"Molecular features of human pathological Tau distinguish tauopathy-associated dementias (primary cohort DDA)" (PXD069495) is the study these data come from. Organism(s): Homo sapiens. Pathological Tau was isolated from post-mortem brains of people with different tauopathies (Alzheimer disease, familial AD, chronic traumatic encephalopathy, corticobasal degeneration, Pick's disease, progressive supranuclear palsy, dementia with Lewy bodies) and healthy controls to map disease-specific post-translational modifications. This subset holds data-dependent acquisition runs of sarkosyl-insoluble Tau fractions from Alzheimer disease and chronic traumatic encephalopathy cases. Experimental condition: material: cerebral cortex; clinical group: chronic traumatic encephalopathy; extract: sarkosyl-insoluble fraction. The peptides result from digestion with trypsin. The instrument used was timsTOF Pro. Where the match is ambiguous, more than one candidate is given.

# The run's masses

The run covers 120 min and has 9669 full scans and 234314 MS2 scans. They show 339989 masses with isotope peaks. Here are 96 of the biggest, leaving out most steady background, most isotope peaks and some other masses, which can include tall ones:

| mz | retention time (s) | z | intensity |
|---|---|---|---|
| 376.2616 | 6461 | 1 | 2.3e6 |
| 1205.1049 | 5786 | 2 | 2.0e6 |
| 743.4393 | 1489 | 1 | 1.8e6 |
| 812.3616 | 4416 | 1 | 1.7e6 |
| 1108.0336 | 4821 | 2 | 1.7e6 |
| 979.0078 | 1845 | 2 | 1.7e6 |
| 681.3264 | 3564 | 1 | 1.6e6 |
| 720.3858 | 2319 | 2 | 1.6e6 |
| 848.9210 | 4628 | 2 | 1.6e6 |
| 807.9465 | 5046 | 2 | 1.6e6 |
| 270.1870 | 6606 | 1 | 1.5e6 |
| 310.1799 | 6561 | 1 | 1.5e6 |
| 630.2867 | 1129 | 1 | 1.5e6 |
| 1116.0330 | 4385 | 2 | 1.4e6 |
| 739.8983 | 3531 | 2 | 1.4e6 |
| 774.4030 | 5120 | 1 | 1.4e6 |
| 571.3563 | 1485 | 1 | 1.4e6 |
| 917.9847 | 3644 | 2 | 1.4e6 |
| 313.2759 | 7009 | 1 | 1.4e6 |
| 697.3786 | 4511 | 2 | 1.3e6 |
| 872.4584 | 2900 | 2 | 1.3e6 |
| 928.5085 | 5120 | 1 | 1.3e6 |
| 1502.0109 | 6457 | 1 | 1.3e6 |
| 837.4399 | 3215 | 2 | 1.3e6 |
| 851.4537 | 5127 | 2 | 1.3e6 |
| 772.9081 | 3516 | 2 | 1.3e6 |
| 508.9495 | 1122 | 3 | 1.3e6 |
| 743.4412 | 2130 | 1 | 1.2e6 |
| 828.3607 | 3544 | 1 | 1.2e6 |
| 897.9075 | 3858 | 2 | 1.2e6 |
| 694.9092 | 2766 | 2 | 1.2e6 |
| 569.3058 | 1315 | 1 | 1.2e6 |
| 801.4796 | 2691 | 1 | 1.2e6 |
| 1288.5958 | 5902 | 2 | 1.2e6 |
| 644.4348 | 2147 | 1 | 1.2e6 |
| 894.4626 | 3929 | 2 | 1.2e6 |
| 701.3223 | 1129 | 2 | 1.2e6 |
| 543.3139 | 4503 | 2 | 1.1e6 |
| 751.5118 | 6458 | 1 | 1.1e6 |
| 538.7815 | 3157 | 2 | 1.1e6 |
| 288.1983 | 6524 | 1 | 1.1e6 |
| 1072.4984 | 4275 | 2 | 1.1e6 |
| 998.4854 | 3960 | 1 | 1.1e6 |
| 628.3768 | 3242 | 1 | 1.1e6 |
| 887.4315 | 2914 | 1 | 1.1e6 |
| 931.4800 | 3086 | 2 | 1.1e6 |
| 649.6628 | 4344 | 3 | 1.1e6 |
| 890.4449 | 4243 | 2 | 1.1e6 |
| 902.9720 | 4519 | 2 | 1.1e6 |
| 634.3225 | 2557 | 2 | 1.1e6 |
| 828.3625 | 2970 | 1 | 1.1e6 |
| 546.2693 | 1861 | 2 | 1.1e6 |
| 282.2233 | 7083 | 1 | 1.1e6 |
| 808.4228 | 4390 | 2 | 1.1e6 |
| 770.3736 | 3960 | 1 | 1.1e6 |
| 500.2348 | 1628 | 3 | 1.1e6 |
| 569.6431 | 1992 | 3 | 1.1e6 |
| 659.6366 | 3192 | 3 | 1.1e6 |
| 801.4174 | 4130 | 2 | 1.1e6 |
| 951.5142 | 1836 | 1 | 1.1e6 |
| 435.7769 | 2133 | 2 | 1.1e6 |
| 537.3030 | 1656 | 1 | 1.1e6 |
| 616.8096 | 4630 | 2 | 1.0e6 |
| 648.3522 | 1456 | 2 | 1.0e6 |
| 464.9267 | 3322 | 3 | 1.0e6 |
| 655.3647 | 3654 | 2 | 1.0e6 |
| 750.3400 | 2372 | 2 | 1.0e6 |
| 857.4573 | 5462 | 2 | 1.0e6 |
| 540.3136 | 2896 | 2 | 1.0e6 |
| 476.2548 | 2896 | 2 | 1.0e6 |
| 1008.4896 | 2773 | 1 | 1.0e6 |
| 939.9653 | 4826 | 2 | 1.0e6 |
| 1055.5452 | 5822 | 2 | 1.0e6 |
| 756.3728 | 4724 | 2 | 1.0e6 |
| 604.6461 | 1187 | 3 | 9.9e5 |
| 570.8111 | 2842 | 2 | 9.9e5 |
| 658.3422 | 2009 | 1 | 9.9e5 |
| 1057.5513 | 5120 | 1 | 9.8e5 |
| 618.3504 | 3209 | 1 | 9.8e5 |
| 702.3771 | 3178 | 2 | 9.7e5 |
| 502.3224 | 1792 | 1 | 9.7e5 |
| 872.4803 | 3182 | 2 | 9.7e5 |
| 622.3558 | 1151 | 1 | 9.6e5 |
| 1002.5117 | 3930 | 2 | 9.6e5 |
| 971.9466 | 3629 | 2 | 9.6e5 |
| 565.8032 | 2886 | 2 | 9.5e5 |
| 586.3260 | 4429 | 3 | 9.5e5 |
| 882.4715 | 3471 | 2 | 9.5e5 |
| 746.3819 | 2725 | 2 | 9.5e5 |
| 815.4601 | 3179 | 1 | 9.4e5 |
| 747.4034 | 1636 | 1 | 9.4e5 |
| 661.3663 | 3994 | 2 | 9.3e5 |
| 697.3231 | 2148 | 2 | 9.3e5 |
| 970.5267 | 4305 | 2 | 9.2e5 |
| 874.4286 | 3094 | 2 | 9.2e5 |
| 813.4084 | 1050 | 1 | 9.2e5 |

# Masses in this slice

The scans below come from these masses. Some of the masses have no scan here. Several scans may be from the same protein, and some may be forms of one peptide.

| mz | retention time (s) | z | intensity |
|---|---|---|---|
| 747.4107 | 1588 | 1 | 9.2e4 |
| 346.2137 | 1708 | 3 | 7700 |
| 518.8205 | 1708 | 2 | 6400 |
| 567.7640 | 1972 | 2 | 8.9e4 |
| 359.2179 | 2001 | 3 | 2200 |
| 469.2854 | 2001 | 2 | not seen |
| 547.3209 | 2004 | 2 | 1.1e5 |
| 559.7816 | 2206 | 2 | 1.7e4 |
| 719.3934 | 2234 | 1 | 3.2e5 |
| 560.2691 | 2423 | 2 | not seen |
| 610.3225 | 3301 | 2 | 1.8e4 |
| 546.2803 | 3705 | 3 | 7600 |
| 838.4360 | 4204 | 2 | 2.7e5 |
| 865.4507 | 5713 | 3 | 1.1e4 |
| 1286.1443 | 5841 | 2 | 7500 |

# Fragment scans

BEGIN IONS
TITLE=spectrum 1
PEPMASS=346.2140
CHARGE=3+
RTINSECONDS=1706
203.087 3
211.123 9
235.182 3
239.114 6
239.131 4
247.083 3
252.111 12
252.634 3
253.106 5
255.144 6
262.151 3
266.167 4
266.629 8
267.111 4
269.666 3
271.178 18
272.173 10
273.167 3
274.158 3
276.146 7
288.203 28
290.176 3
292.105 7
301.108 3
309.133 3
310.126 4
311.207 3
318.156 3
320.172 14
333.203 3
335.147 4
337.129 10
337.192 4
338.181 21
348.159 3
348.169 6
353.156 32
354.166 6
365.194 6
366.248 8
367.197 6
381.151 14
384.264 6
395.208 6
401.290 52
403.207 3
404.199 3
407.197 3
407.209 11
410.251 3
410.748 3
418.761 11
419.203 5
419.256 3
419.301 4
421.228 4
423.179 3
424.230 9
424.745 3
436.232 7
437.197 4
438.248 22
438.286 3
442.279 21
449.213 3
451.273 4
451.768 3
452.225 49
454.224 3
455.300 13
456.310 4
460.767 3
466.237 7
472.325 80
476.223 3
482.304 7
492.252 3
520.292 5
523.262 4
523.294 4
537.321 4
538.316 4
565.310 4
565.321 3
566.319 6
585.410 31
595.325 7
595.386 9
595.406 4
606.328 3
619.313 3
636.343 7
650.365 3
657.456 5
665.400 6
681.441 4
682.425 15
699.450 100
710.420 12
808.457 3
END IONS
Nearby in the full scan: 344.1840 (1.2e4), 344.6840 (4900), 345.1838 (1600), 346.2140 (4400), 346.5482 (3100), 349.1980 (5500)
Best candidate: VTHNIALLR, 99%
From: Propionyl-CoA carboxylase alpha chain, mitochondrial (PCCA, P05165)
Peak labels:
int. TH 239.114
int. HN 252.111
y2-NH3 271.178
b5-H2O^2 274.158
y2 288.203
b3-H2O 320.172
int. THN-H2O 335.147
b3 338.181
int. THN 353.156
int. HNI 365.194
y3-NH3 384.264
y3 401.290
y7-NH3^2 410.251
y7^2 418.761
a4 424.230
int. HNIA 436.232
b4 452.225
y4-NH3 455.300
y8-NH3^2 460.767
y4 472.325
b5 565.310
y5 585.410
b6-NH3 619.313
b6 636.343
y6-NH3 682.425
y6 699.450

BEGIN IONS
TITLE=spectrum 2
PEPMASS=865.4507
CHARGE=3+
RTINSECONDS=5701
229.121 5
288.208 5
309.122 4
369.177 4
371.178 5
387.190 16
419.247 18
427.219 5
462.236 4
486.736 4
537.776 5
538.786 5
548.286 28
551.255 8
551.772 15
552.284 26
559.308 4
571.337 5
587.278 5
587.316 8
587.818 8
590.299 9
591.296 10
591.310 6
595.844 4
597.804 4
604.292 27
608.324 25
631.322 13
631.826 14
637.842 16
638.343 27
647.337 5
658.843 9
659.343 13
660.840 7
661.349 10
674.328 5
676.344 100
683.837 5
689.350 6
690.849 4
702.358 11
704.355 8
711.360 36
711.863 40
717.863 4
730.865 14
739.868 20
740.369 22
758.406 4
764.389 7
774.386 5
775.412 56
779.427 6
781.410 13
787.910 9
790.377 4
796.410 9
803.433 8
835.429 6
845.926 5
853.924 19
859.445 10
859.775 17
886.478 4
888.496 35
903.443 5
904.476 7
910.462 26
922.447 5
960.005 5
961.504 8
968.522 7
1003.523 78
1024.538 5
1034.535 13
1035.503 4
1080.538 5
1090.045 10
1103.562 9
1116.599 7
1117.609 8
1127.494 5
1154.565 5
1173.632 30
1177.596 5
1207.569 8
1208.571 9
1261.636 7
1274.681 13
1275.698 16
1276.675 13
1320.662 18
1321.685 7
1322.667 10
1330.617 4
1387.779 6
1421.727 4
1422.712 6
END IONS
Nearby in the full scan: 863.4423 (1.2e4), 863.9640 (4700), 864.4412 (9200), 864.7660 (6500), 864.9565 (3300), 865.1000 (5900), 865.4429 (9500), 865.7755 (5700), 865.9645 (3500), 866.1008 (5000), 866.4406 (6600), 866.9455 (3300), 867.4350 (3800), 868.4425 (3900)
Best candidate: LQVEHPVTEC(pam)ITGLDLVQEMIR, 99%
From: Propionyl-CoA carboxylase alpha chain, mitochondrial (PCCA, P05165)
Peak labels:
y2 288.208
int. TGLD 387.190
y3 419.247
int. PVTE 427.219
y4 548.286
y10^2 587.316
y10^2 iso1 587.818
b5-NH3 590.299
b10^2 604.292
y11^2 637.842
b11^2 660.840
y5 676.344
b12-H2O^2 702.358
b12^2 711.360
b12^2 iso1 711.863
b13-H2O^2 730.865
b13^2 739.868
b13^2 iso1 740.369
y6 775.412
y13^2 781.410
b14-NH3^2 787.910
b14^2 796.410
b7 803.433
y14^2 845.926
b15^2 853.924
parent-H2O^3 859.445
parent-NH3^3 859.775
b8-H2O 886.478
y7 888.496
b8 904.476
b16^2 910.462
b17^2 960.005
y8 1003.523
y9 1116.599
y9 iso1 1117.609
y10 1173.632
b10 1207.569
b10 iso1 1208.571
y11 1274.681
b11 1320.662
y12 1387.779
b12 1421.727
Probable co-eluting peptide: LSLESEGAGEGAAASPELSALEEAFR, 3+, precursor 864.43. Ions: y6 764.389, y7 835.429, y11 1261.636, b15 1330.617

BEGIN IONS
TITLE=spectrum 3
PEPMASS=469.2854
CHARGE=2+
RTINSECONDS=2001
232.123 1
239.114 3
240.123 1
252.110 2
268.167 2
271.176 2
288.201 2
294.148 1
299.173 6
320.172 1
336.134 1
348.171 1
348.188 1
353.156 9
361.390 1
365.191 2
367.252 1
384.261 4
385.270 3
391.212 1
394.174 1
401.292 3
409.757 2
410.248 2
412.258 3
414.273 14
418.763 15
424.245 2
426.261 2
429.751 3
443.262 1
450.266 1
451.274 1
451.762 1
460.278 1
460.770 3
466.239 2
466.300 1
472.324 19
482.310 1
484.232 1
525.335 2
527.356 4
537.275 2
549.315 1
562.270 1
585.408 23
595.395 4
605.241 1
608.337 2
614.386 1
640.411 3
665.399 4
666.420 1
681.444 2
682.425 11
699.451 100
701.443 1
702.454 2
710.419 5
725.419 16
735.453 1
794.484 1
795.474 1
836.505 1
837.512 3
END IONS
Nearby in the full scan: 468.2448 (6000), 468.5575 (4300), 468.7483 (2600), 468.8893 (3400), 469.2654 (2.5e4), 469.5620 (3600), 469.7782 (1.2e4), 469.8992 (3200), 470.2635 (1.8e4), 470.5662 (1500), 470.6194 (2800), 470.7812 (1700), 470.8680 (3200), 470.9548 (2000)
Relative to scan 1, the neutral mass is about 99.06 Da lighter. Shared peaks include that scan's y2, y3, y4, y5, y6 and y7^2. Shifted by that mass: that scan's b3 to 239.114 (b2 here), b4 to 353.156 (b3 here), b5 to 466.239 (b4 here), b6 to 537.275 (b5 here).
Best candidate: THNIALLR, 99%
From: Propionyl-CoA carboxylase alpha chain, mitochondrial (PCCA, P05165)
Peak labels:
b2 239.114
int. HN 252.110
y2-NH3 271.176
y2 288.201
int. NIA 299.173
b3-NH3 336.134
b3 353.156
int. HNI 365.191
y3-NH3 384.261
y3 401.292
y7-NH3^2 410.248
int. NIAL 412.258
y7^2 418.763
parent-H2O^2 460.278
parent-NH3^2 460.770
b4 466.239
y4 472.324
b5 537.275
y5 585.408
y6-NH3 682.425
y6 699.451
y7 836.505

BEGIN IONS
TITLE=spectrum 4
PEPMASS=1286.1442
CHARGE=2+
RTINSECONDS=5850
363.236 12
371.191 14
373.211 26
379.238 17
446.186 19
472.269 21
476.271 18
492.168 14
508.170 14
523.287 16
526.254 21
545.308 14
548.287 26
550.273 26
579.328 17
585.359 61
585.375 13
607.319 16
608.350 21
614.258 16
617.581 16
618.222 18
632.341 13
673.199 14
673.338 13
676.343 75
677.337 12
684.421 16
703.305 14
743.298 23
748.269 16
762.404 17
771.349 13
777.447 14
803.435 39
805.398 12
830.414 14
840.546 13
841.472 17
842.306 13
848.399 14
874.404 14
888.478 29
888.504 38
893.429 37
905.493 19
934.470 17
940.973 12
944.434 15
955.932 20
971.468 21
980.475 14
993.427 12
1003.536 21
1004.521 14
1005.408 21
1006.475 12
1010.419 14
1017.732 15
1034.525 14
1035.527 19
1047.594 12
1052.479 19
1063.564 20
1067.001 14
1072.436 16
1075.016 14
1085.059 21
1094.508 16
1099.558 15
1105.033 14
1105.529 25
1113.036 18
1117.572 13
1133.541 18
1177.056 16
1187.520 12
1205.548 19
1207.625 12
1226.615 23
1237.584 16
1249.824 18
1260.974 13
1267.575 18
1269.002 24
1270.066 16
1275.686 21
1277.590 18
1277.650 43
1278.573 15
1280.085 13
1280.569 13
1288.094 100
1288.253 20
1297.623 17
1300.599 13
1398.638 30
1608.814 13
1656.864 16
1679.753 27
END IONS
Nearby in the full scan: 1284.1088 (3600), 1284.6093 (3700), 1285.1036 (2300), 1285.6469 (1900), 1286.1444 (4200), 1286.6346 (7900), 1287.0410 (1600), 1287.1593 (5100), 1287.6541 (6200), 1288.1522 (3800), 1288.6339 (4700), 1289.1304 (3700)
Best candidate: LQVEHPVTEC(triox)ITGLDLVQEMIR, 35%
From: Propionyl-CoA carboxylase alpha chain, mitochondrial (PCCA, P05165), if the peptide is right
Peak labels:
y4 548.287
a5 579.328
b5 607.319
y5 676.343
b7 803.435
y7 888.504
y16^2 934.470
y8 1003.536
b20-H2O^2 1133.541
parent-NH3^2 1277.650
b11-NH3 1280.569
b11 1297.623
b12 1398.638

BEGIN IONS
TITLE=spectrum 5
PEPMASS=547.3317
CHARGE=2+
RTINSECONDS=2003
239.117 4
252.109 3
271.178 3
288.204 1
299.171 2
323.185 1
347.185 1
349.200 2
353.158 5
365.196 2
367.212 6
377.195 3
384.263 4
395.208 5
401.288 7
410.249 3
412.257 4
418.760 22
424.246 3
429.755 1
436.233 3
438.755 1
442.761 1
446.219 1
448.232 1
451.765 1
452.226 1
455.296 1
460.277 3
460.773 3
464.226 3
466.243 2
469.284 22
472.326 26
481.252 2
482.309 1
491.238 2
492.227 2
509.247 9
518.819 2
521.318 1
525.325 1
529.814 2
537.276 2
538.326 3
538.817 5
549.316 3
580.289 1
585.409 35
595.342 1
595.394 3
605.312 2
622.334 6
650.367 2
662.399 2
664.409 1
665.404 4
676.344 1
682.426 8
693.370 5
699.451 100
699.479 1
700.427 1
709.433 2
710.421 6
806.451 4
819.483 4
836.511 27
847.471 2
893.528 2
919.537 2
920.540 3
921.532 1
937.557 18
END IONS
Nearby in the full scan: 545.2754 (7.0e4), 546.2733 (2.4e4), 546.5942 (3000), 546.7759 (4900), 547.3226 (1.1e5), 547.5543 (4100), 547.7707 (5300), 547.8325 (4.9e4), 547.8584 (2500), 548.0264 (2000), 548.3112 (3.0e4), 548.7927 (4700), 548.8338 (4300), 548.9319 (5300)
Compared with scan 1, this peptide measures about 57.03 Da heavier. Recurring here: scan 1's y2, y3, y4, y5, y6 and y7^2. Shifted by that mass: scan 1's b3 to 395.208 (b4 here), b4 to 509.247 (b5 here), b5 to 622.334 (b6 here), b6 to 693.370 (b7 here).
Best candidate: GVTHNIALLR, 99%
From: Propionyl-CoA carboxylase alpha chain, mitochondrial (PCCA, P05165)
Peak labels:
int. TH 239.117
int. HN 252.109
y2-NH3 271.178
y2 288.204
int. NIA 299.171
b7^2 347.185
int. THN 353.158
int. HNI 365.196
a4 367.212
b4-H2O 377.195
y3-NH3 384.263
b4 395.208
y3 401.288
y7-NH3^2 410.249
int. NIAL 412.257
y7^2 418.760
int. HNIA 436.233
b9-NH3^2 451.765
int. VTHN 452.226
y4-NH3 455.296
b9^2 460.277
y8-NH3^2 460.773
int. THNI 466.243
y8^2 469.284
y4 472.326
a5 481.252
b5-H2O 491.238
b5-NH3 492.227
b5 509.247
y9^2 518.819
parent-H2O^2 538.326
parent-NH3^2 538.817
y5 585.409
b6-NH3 605.312
b6 622.334
b7-NH3 676.344
y6-NH3 682.426
b7 693.370
y6 699.451
b8 806.451
y7-NH3 819.483
y7 836.511
b9 919.537
y8-NH3 920.540
y8 937.557

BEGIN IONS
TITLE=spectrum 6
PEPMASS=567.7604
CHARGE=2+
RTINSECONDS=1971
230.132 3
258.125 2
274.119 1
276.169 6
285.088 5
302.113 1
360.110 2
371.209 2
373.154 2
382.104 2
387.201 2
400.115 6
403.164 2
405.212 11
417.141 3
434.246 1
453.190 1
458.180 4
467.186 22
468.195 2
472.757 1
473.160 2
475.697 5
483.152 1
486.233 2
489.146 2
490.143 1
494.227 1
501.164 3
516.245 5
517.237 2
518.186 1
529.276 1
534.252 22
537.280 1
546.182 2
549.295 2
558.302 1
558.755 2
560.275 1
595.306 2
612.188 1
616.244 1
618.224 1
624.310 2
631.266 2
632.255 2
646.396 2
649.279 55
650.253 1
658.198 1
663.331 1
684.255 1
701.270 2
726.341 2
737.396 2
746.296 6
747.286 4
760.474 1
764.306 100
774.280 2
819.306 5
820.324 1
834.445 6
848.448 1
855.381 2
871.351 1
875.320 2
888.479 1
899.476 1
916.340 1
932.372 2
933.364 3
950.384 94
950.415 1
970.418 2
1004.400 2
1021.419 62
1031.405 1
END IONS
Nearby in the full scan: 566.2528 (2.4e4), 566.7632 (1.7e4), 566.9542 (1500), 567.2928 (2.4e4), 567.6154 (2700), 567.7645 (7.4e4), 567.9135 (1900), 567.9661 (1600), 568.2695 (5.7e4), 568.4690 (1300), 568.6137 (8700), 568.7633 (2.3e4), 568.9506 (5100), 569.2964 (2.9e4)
Best candidate: IAWDDEETR, 99%
From: Propionyl-CoA carboxylase alpha chain, mitochondrial (PCCA, P05165)
Peak labels:
int. AW 258.125
int. WD-CO 274.119
y2 276.169
int. WD 302.113
b3 371.209
int. AWD 373.154
y3-H2O 387.201
y3 405.212
int. WDD 417.141
y7-NH3^2 467.186
y7^2 475.697
b4 486.233
int. DDEE 489.146
y4-H2O 516.245
y4 534.252
int. WDDE 546.182
parent-H2O^2 558.755
y5-H2O 631.266
y5-NH3 632.255
y5 649.279
y6-H2O 746.296
y6-NH3 747.286
y6 764.306
y7-H2O 932.372
y7-NH3 933.364
y7 950.384
y8-NH3 1004.400
y8 1021.419

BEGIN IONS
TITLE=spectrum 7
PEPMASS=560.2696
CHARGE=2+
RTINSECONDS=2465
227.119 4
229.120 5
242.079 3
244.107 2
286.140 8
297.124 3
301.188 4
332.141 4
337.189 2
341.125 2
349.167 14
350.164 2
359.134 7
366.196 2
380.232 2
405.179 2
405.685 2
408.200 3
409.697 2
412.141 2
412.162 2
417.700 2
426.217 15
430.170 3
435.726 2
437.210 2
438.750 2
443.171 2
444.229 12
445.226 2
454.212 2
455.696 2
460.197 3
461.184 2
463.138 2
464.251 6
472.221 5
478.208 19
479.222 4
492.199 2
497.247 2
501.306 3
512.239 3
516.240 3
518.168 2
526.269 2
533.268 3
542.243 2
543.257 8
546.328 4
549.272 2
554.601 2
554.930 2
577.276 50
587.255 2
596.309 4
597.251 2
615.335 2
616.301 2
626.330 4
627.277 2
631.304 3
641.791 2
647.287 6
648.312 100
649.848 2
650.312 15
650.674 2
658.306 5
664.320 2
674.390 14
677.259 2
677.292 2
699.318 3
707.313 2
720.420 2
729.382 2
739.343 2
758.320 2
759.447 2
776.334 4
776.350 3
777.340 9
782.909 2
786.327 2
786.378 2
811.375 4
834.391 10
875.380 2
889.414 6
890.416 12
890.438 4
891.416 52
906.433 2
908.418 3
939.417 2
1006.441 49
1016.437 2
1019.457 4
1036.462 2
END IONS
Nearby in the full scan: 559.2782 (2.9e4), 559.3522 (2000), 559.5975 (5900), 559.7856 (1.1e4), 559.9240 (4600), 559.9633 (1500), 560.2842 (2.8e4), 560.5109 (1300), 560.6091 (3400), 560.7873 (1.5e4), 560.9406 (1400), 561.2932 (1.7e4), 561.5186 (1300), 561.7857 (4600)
Best candidate: IN(deam)GWAVEC(pam)R, 99%
From: Propionyl-CoA carboxylase alpha chain, mitochondrial (PCCA, P05165)
Peak labels:
b2 229.120
int. GW 244.107
b3 286.140
y2-NH3 332.141
y2 349.167
int. N(deam)GW 359.134
y6^2 417.700
int. N(deam)GWA 430.170
y7-H2O^2 437.210
b4-H2O 454.212
y3-H2O 460.197
y3-NH3 461.184
b4 472.221
y3 478.208
b5 543.257
y4 577.276
y5 648.312
y6 834.391
y7 891.416
y8 1006.441

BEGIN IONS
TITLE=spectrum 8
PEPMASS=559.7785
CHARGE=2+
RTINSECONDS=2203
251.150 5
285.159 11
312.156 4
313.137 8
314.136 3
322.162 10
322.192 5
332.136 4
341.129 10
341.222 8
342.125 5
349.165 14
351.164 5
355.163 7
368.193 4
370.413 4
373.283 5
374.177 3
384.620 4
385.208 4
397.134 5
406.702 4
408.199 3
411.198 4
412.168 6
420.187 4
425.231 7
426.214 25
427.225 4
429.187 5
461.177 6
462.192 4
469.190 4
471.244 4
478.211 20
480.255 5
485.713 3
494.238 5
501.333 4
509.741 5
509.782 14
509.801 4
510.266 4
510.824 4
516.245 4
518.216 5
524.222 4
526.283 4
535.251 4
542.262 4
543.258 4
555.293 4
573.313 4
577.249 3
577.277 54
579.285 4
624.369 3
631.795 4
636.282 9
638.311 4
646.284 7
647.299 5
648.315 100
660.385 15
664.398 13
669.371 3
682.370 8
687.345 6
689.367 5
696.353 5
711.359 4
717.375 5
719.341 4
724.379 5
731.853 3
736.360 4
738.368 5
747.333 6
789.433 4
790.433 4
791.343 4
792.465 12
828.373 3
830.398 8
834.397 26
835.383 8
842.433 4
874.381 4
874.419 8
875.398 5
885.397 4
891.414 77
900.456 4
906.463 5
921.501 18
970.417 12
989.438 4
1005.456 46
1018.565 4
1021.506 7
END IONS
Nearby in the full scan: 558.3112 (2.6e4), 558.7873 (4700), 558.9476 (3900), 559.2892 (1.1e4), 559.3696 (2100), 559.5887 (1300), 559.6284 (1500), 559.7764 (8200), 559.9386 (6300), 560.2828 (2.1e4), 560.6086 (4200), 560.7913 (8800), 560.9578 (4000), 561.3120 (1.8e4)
Relative to scan 7, this peptide measures about 0.98 Da lighter. The peaks in common include that scan's y2, y3, y4, y5, y6 and y7. Shifted by that mass: that scan's b3 to 285.159, b4 to 471.244, y8 to 1005.456.
Best candidate: INGWAVEC(pam)R, 99%
From: Propionyl-CoA carboxylase alpha chain, mitochondrial (PCCA, P05165)
Peak labels:
b3 285.159
y2-NH3 332.136
y2 349.165
int. NGWA 429.187
y3-NH3 461.177
b4 471.244
y3 478.211
y4 577.277
y5 648.315
y6 834.397
y7-NH3 874.381
y7 891.414
y8 1005.456

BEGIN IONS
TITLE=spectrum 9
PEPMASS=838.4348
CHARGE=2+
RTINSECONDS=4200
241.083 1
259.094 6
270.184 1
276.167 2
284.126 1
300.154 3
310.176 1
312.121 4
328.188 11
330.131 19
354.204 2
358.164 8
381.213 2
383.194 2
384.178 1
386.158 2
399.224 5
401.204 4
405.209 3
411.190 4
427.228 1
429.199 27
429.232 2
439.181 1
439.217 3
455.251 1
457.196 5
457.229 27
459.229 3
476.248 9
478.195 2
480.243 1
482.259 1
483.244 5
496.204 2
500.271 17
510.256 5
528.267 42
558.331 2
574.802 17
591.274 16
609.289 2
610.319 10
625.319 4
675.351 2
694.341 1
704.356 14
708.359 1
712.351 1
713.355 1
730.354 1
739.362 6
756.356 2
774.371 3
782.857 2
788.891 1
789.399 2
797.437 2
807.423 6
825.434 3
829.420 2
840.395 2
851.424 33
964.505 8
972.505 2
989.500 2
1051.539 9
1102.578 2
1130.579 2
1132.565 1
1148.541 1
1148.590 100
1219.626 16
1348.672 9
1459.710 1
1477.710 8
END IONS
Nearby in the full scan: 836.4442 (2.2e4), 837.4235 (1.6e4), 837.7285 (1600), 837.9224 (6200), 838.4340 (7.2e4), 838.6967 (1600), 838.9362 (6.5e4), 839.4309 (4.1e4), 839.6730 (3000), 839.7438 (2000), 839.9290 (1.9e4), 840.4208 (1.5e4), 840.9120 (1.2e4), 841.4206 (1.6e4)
Best candidate: VVEEAPSIFLDAETR, 99%
From: Propionyl-CoA carboxylase alpha chain, mitochondrial (PCCA, P05165)
Peak labels:
int. EE-H2O 241.083
int. EE 259.094
y2 276.167
int. LDA 300.154
b3-H2O 310.176
int. EEA-H2O 312.121
b3 328.188
int. EEA 330.131
int. VEE 358.164
y3 405.209
int. VEEA 429.199
a4 429.232
b4-H2O 439.217
b4 457.229
y4 476.248
a5 500.271
b5-H2O 510.256
b5 528.267
int. PSIFL 558.331
y10^2 574.802
y5 591.274
y11^2 610.319
b6 625.319
b7-H2O 694.341
y6 704.356
b7 712.351
y13-H2O^2 730.354
y13^2 739.362
y14^2 788.891
y14^2 iso1 789.399
a8 797.437
b8-H2O 807.423
b8 825.434
parent-H2O^2 829.420
y7 851.424
y8 964.505
b9 972.505
y9 1051.539
y10-H2O 1130.579
y10 1148.590
y11 1219.626
y12 1348.672
y13-H2O 1459.710
y13 1477.710

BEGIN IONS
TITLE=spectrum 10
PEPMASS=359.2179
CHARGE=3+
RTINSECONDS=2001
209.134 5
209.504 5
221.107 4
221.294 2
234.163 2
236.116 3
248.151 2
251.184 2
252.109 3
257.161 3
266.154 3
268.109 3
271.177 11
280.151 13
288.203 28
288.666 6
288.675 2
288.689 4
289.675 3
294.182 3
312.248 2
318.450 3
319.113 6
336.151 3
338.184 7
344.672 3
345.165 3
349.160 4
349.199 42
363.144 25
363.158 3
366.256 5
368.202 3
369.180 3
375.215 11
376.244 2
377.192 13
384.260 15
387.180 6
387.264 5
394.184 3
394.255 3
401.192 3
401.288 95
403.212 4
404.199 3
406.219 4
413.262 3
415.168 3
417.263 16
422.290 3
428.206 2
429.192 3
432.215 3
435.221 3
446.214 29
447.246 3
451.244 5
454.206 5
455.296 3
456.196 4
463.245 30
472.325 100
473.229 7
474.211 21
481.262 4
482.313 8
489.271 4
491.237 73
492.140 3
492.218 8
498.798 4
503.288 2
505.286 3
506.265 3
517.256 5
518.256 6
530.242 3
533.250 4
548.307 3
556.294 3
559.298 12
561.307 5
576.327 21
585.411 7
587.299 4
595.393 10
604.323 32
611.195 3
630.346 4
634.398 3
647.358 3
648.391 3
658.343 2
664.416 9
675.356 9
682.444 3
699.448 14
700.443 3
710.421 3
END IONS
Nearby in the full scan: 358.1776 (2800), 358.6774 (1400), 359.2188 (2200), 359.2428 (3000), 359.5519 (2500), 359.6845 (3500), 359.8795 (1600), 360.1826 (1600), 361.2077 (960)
Against scan 5, the neutral mass is about 18.02 Da lighter. The peaks in common include scan 5's y2, y3, y4, y5 and y6. Moved by the same mass, divided by the ion's charge: that scan's b4 to 377.192, b5 to 491.237, b6 to 604.323, b7 to 675.356, b7^2 to 338.184.
Best candidate: GVT(-h2o)HNIALLR, 85%
From: Propionyl-CoA carboxylase alpha chain, mitochondrial (PCCA, P05165)
Peak labels:
int. HN 252.109
y2-NH3 271.177
y2 288.203
b7^2 338.184
a4 349.199
b4 377.192
y3-NH3 384.260
y3 401.288
y4-NH3 455.296
a5 463.245
y4 472.325
b5-H2O 473.229
b5-NH3 474.211
b5 491.237
a6 576.327
y5 585.411
b6-NH3 587.299
b6 604.323
b7-NH3 658.343
b7 675.356
y6 699.448

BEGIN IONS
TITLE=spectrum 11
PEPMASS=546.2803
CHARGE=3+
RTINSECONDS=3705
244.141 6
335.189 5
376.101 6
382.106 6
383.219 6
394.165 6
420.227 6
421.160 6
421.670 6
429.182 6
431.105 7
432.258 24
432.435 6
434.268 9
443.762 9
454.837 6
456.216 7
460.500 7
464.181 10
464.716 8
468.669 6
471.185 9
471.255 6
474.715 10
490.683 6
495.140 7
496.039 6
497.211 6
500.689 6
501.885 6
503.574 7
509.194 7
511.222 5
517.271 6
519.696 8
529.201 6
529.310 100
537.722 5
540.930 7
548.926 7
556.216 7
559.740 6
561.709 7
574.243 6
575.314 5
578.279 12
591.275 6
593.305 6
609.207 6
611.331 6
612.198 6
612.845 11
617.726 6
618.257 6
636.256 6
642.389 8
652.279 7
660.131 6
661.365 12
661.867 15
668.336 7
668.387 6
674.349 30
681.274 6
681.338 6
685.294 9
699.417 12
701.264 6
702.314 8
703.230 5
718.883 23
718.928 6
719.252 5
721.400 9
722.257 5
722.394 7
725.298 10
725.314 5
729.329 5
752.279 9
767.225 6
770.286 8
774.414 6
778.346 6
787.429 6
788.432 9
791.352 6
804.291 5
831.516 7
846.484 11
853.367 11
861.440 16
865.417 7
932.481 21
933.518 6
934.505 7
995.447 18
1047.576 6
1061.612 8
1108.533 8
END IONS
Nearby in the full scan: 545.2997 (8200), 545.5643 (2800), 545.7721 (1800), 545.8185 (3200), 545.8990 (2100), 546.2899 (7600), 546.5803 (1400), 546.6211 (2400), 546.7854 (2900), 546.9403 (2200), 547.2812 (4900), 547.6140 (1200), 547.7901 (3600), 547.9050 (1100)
Best candidate: AEDPYKSFGLPSIGR, 99%
From: Propionyl-CoA carboxylase alpha chain, mitochondrial (PCCA, P05165)
Peak labels:
int. KSFG 420.227
y4 432.258
y5 529.310
y11^2 612.845
y6 642.389
y12^2 661.365
y12^2 iso1 661.867
y7 699.417
y13^2 718.883
b7 791.352
y8 846.484
y9 933.518
b9 995.447
y10 1061.612
b10 1108.533

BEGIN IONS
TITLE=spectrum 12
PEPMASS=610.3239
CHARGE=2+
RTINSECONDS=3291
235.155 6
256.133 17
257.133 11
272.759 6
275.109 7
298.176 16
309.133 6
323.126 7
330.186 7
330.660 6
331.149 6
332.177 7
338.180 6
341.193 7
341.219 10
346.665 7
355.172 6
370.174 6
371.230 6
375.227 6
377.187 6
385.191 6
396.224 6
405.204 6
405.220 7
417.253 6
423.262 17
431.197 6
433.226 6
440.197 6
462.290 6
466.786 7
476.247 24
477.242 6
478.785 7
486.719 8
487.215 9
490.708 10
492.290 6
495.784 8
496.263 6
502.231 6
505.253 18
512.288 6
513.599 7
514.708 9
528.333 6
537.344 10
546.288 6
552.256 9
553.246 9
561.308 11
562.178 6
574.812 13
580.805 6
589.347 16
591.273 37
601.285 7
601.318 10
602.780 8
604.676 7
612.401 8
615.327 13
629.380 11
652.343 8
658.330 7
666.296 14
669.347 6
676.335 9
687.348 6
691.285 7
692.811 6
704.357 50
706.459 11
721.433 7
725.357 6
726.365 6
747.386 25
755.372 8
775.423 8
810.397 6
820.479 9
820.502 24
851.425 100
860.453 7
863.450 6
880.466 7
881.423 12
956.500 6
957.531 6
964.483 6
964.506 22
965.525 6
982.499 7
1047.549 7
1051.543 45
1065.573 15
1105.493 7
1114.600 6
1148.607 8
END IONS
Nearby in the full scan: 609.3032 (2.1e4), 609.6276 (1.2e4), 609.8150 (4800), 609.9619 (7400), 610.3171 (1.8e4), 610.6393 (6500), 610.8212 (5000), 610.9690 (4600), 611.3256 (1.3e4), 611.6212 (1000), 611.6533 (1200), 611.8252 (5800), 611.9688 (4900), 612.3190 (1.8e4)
Compared with scan 9, this peptide measures about 456.22 Da lighter. Recurring here: scan 9's y4, y5, y6, y7, y8, y9, y10 and y10^2. Moved by the same mass: scan 9's b7 to 256.133 (b3 here).
Best candidate: APSIFLDAETR, 99%
From: Propionyl-CoA carboxylase alpha chain, mitochondrial (PCCA, P05165)
Peak labels:
b3 256.133
int. PSI 298.176
y3 405.204
y4 476.247
y10^2 574.812
y5 591.273
parent-H2O^2 601.318
y6 704.357
y7 851.425
y8 964.506
y9 1051.543
y10 1148.607

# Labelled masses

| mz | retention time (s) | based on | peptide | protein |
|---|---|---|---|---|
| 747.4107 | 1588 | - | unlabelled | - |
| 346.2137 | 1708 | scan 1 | VTHNIALLR | PCCA |
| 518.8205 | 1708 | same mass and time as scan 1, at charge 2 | VTHNIALLR | PCCA |
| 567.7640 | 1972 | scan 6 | IAWDDEETR | PCCA |
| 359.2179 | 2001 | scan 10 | GVT(-h2o)HNIALLR | PCCA |
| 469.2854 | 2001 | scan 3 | THNIALLR | PCCA |
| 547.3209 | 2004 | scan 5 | GVTHNIALLR | PCCA |
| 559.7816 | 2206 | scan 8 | INGWAVEC(pam)R | PCCA |
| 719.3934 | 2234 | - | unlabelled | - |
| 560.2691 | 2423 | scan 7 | IN(deam)GWAVEC(pam)R | PCCA |
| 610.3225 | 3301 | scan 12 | APSIFLDAETR | PCCA |
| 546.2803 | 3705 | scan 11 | AEDPYKSFGLPSIGR | PCCA |
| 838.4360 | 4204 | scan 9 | VVEEAPSIFLDAETR | PCCA |
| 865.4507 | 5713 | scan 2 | LQVEHPVTEC(pam)ITGLDLVQEMIR | PCCA |
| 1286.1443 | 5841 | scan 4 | LQVEHPVTEC(triox)ITGLDLVQEMIR (only a guess) | PCCA, if the peptide is right |

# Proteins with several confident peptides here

- Scans 1, 2, 3, 5, 6, 7, 8, 9, 10, 11 and 12: 9 peptides of Propionyl-CoA carboxylase alpha chain, mitochondrial (PCCA, P05165). These scans cover residues 231-239, 299-313, 354-375, 391-399, 402-416 and 477-486 of its 728 residues. Scan 4 may belong here too.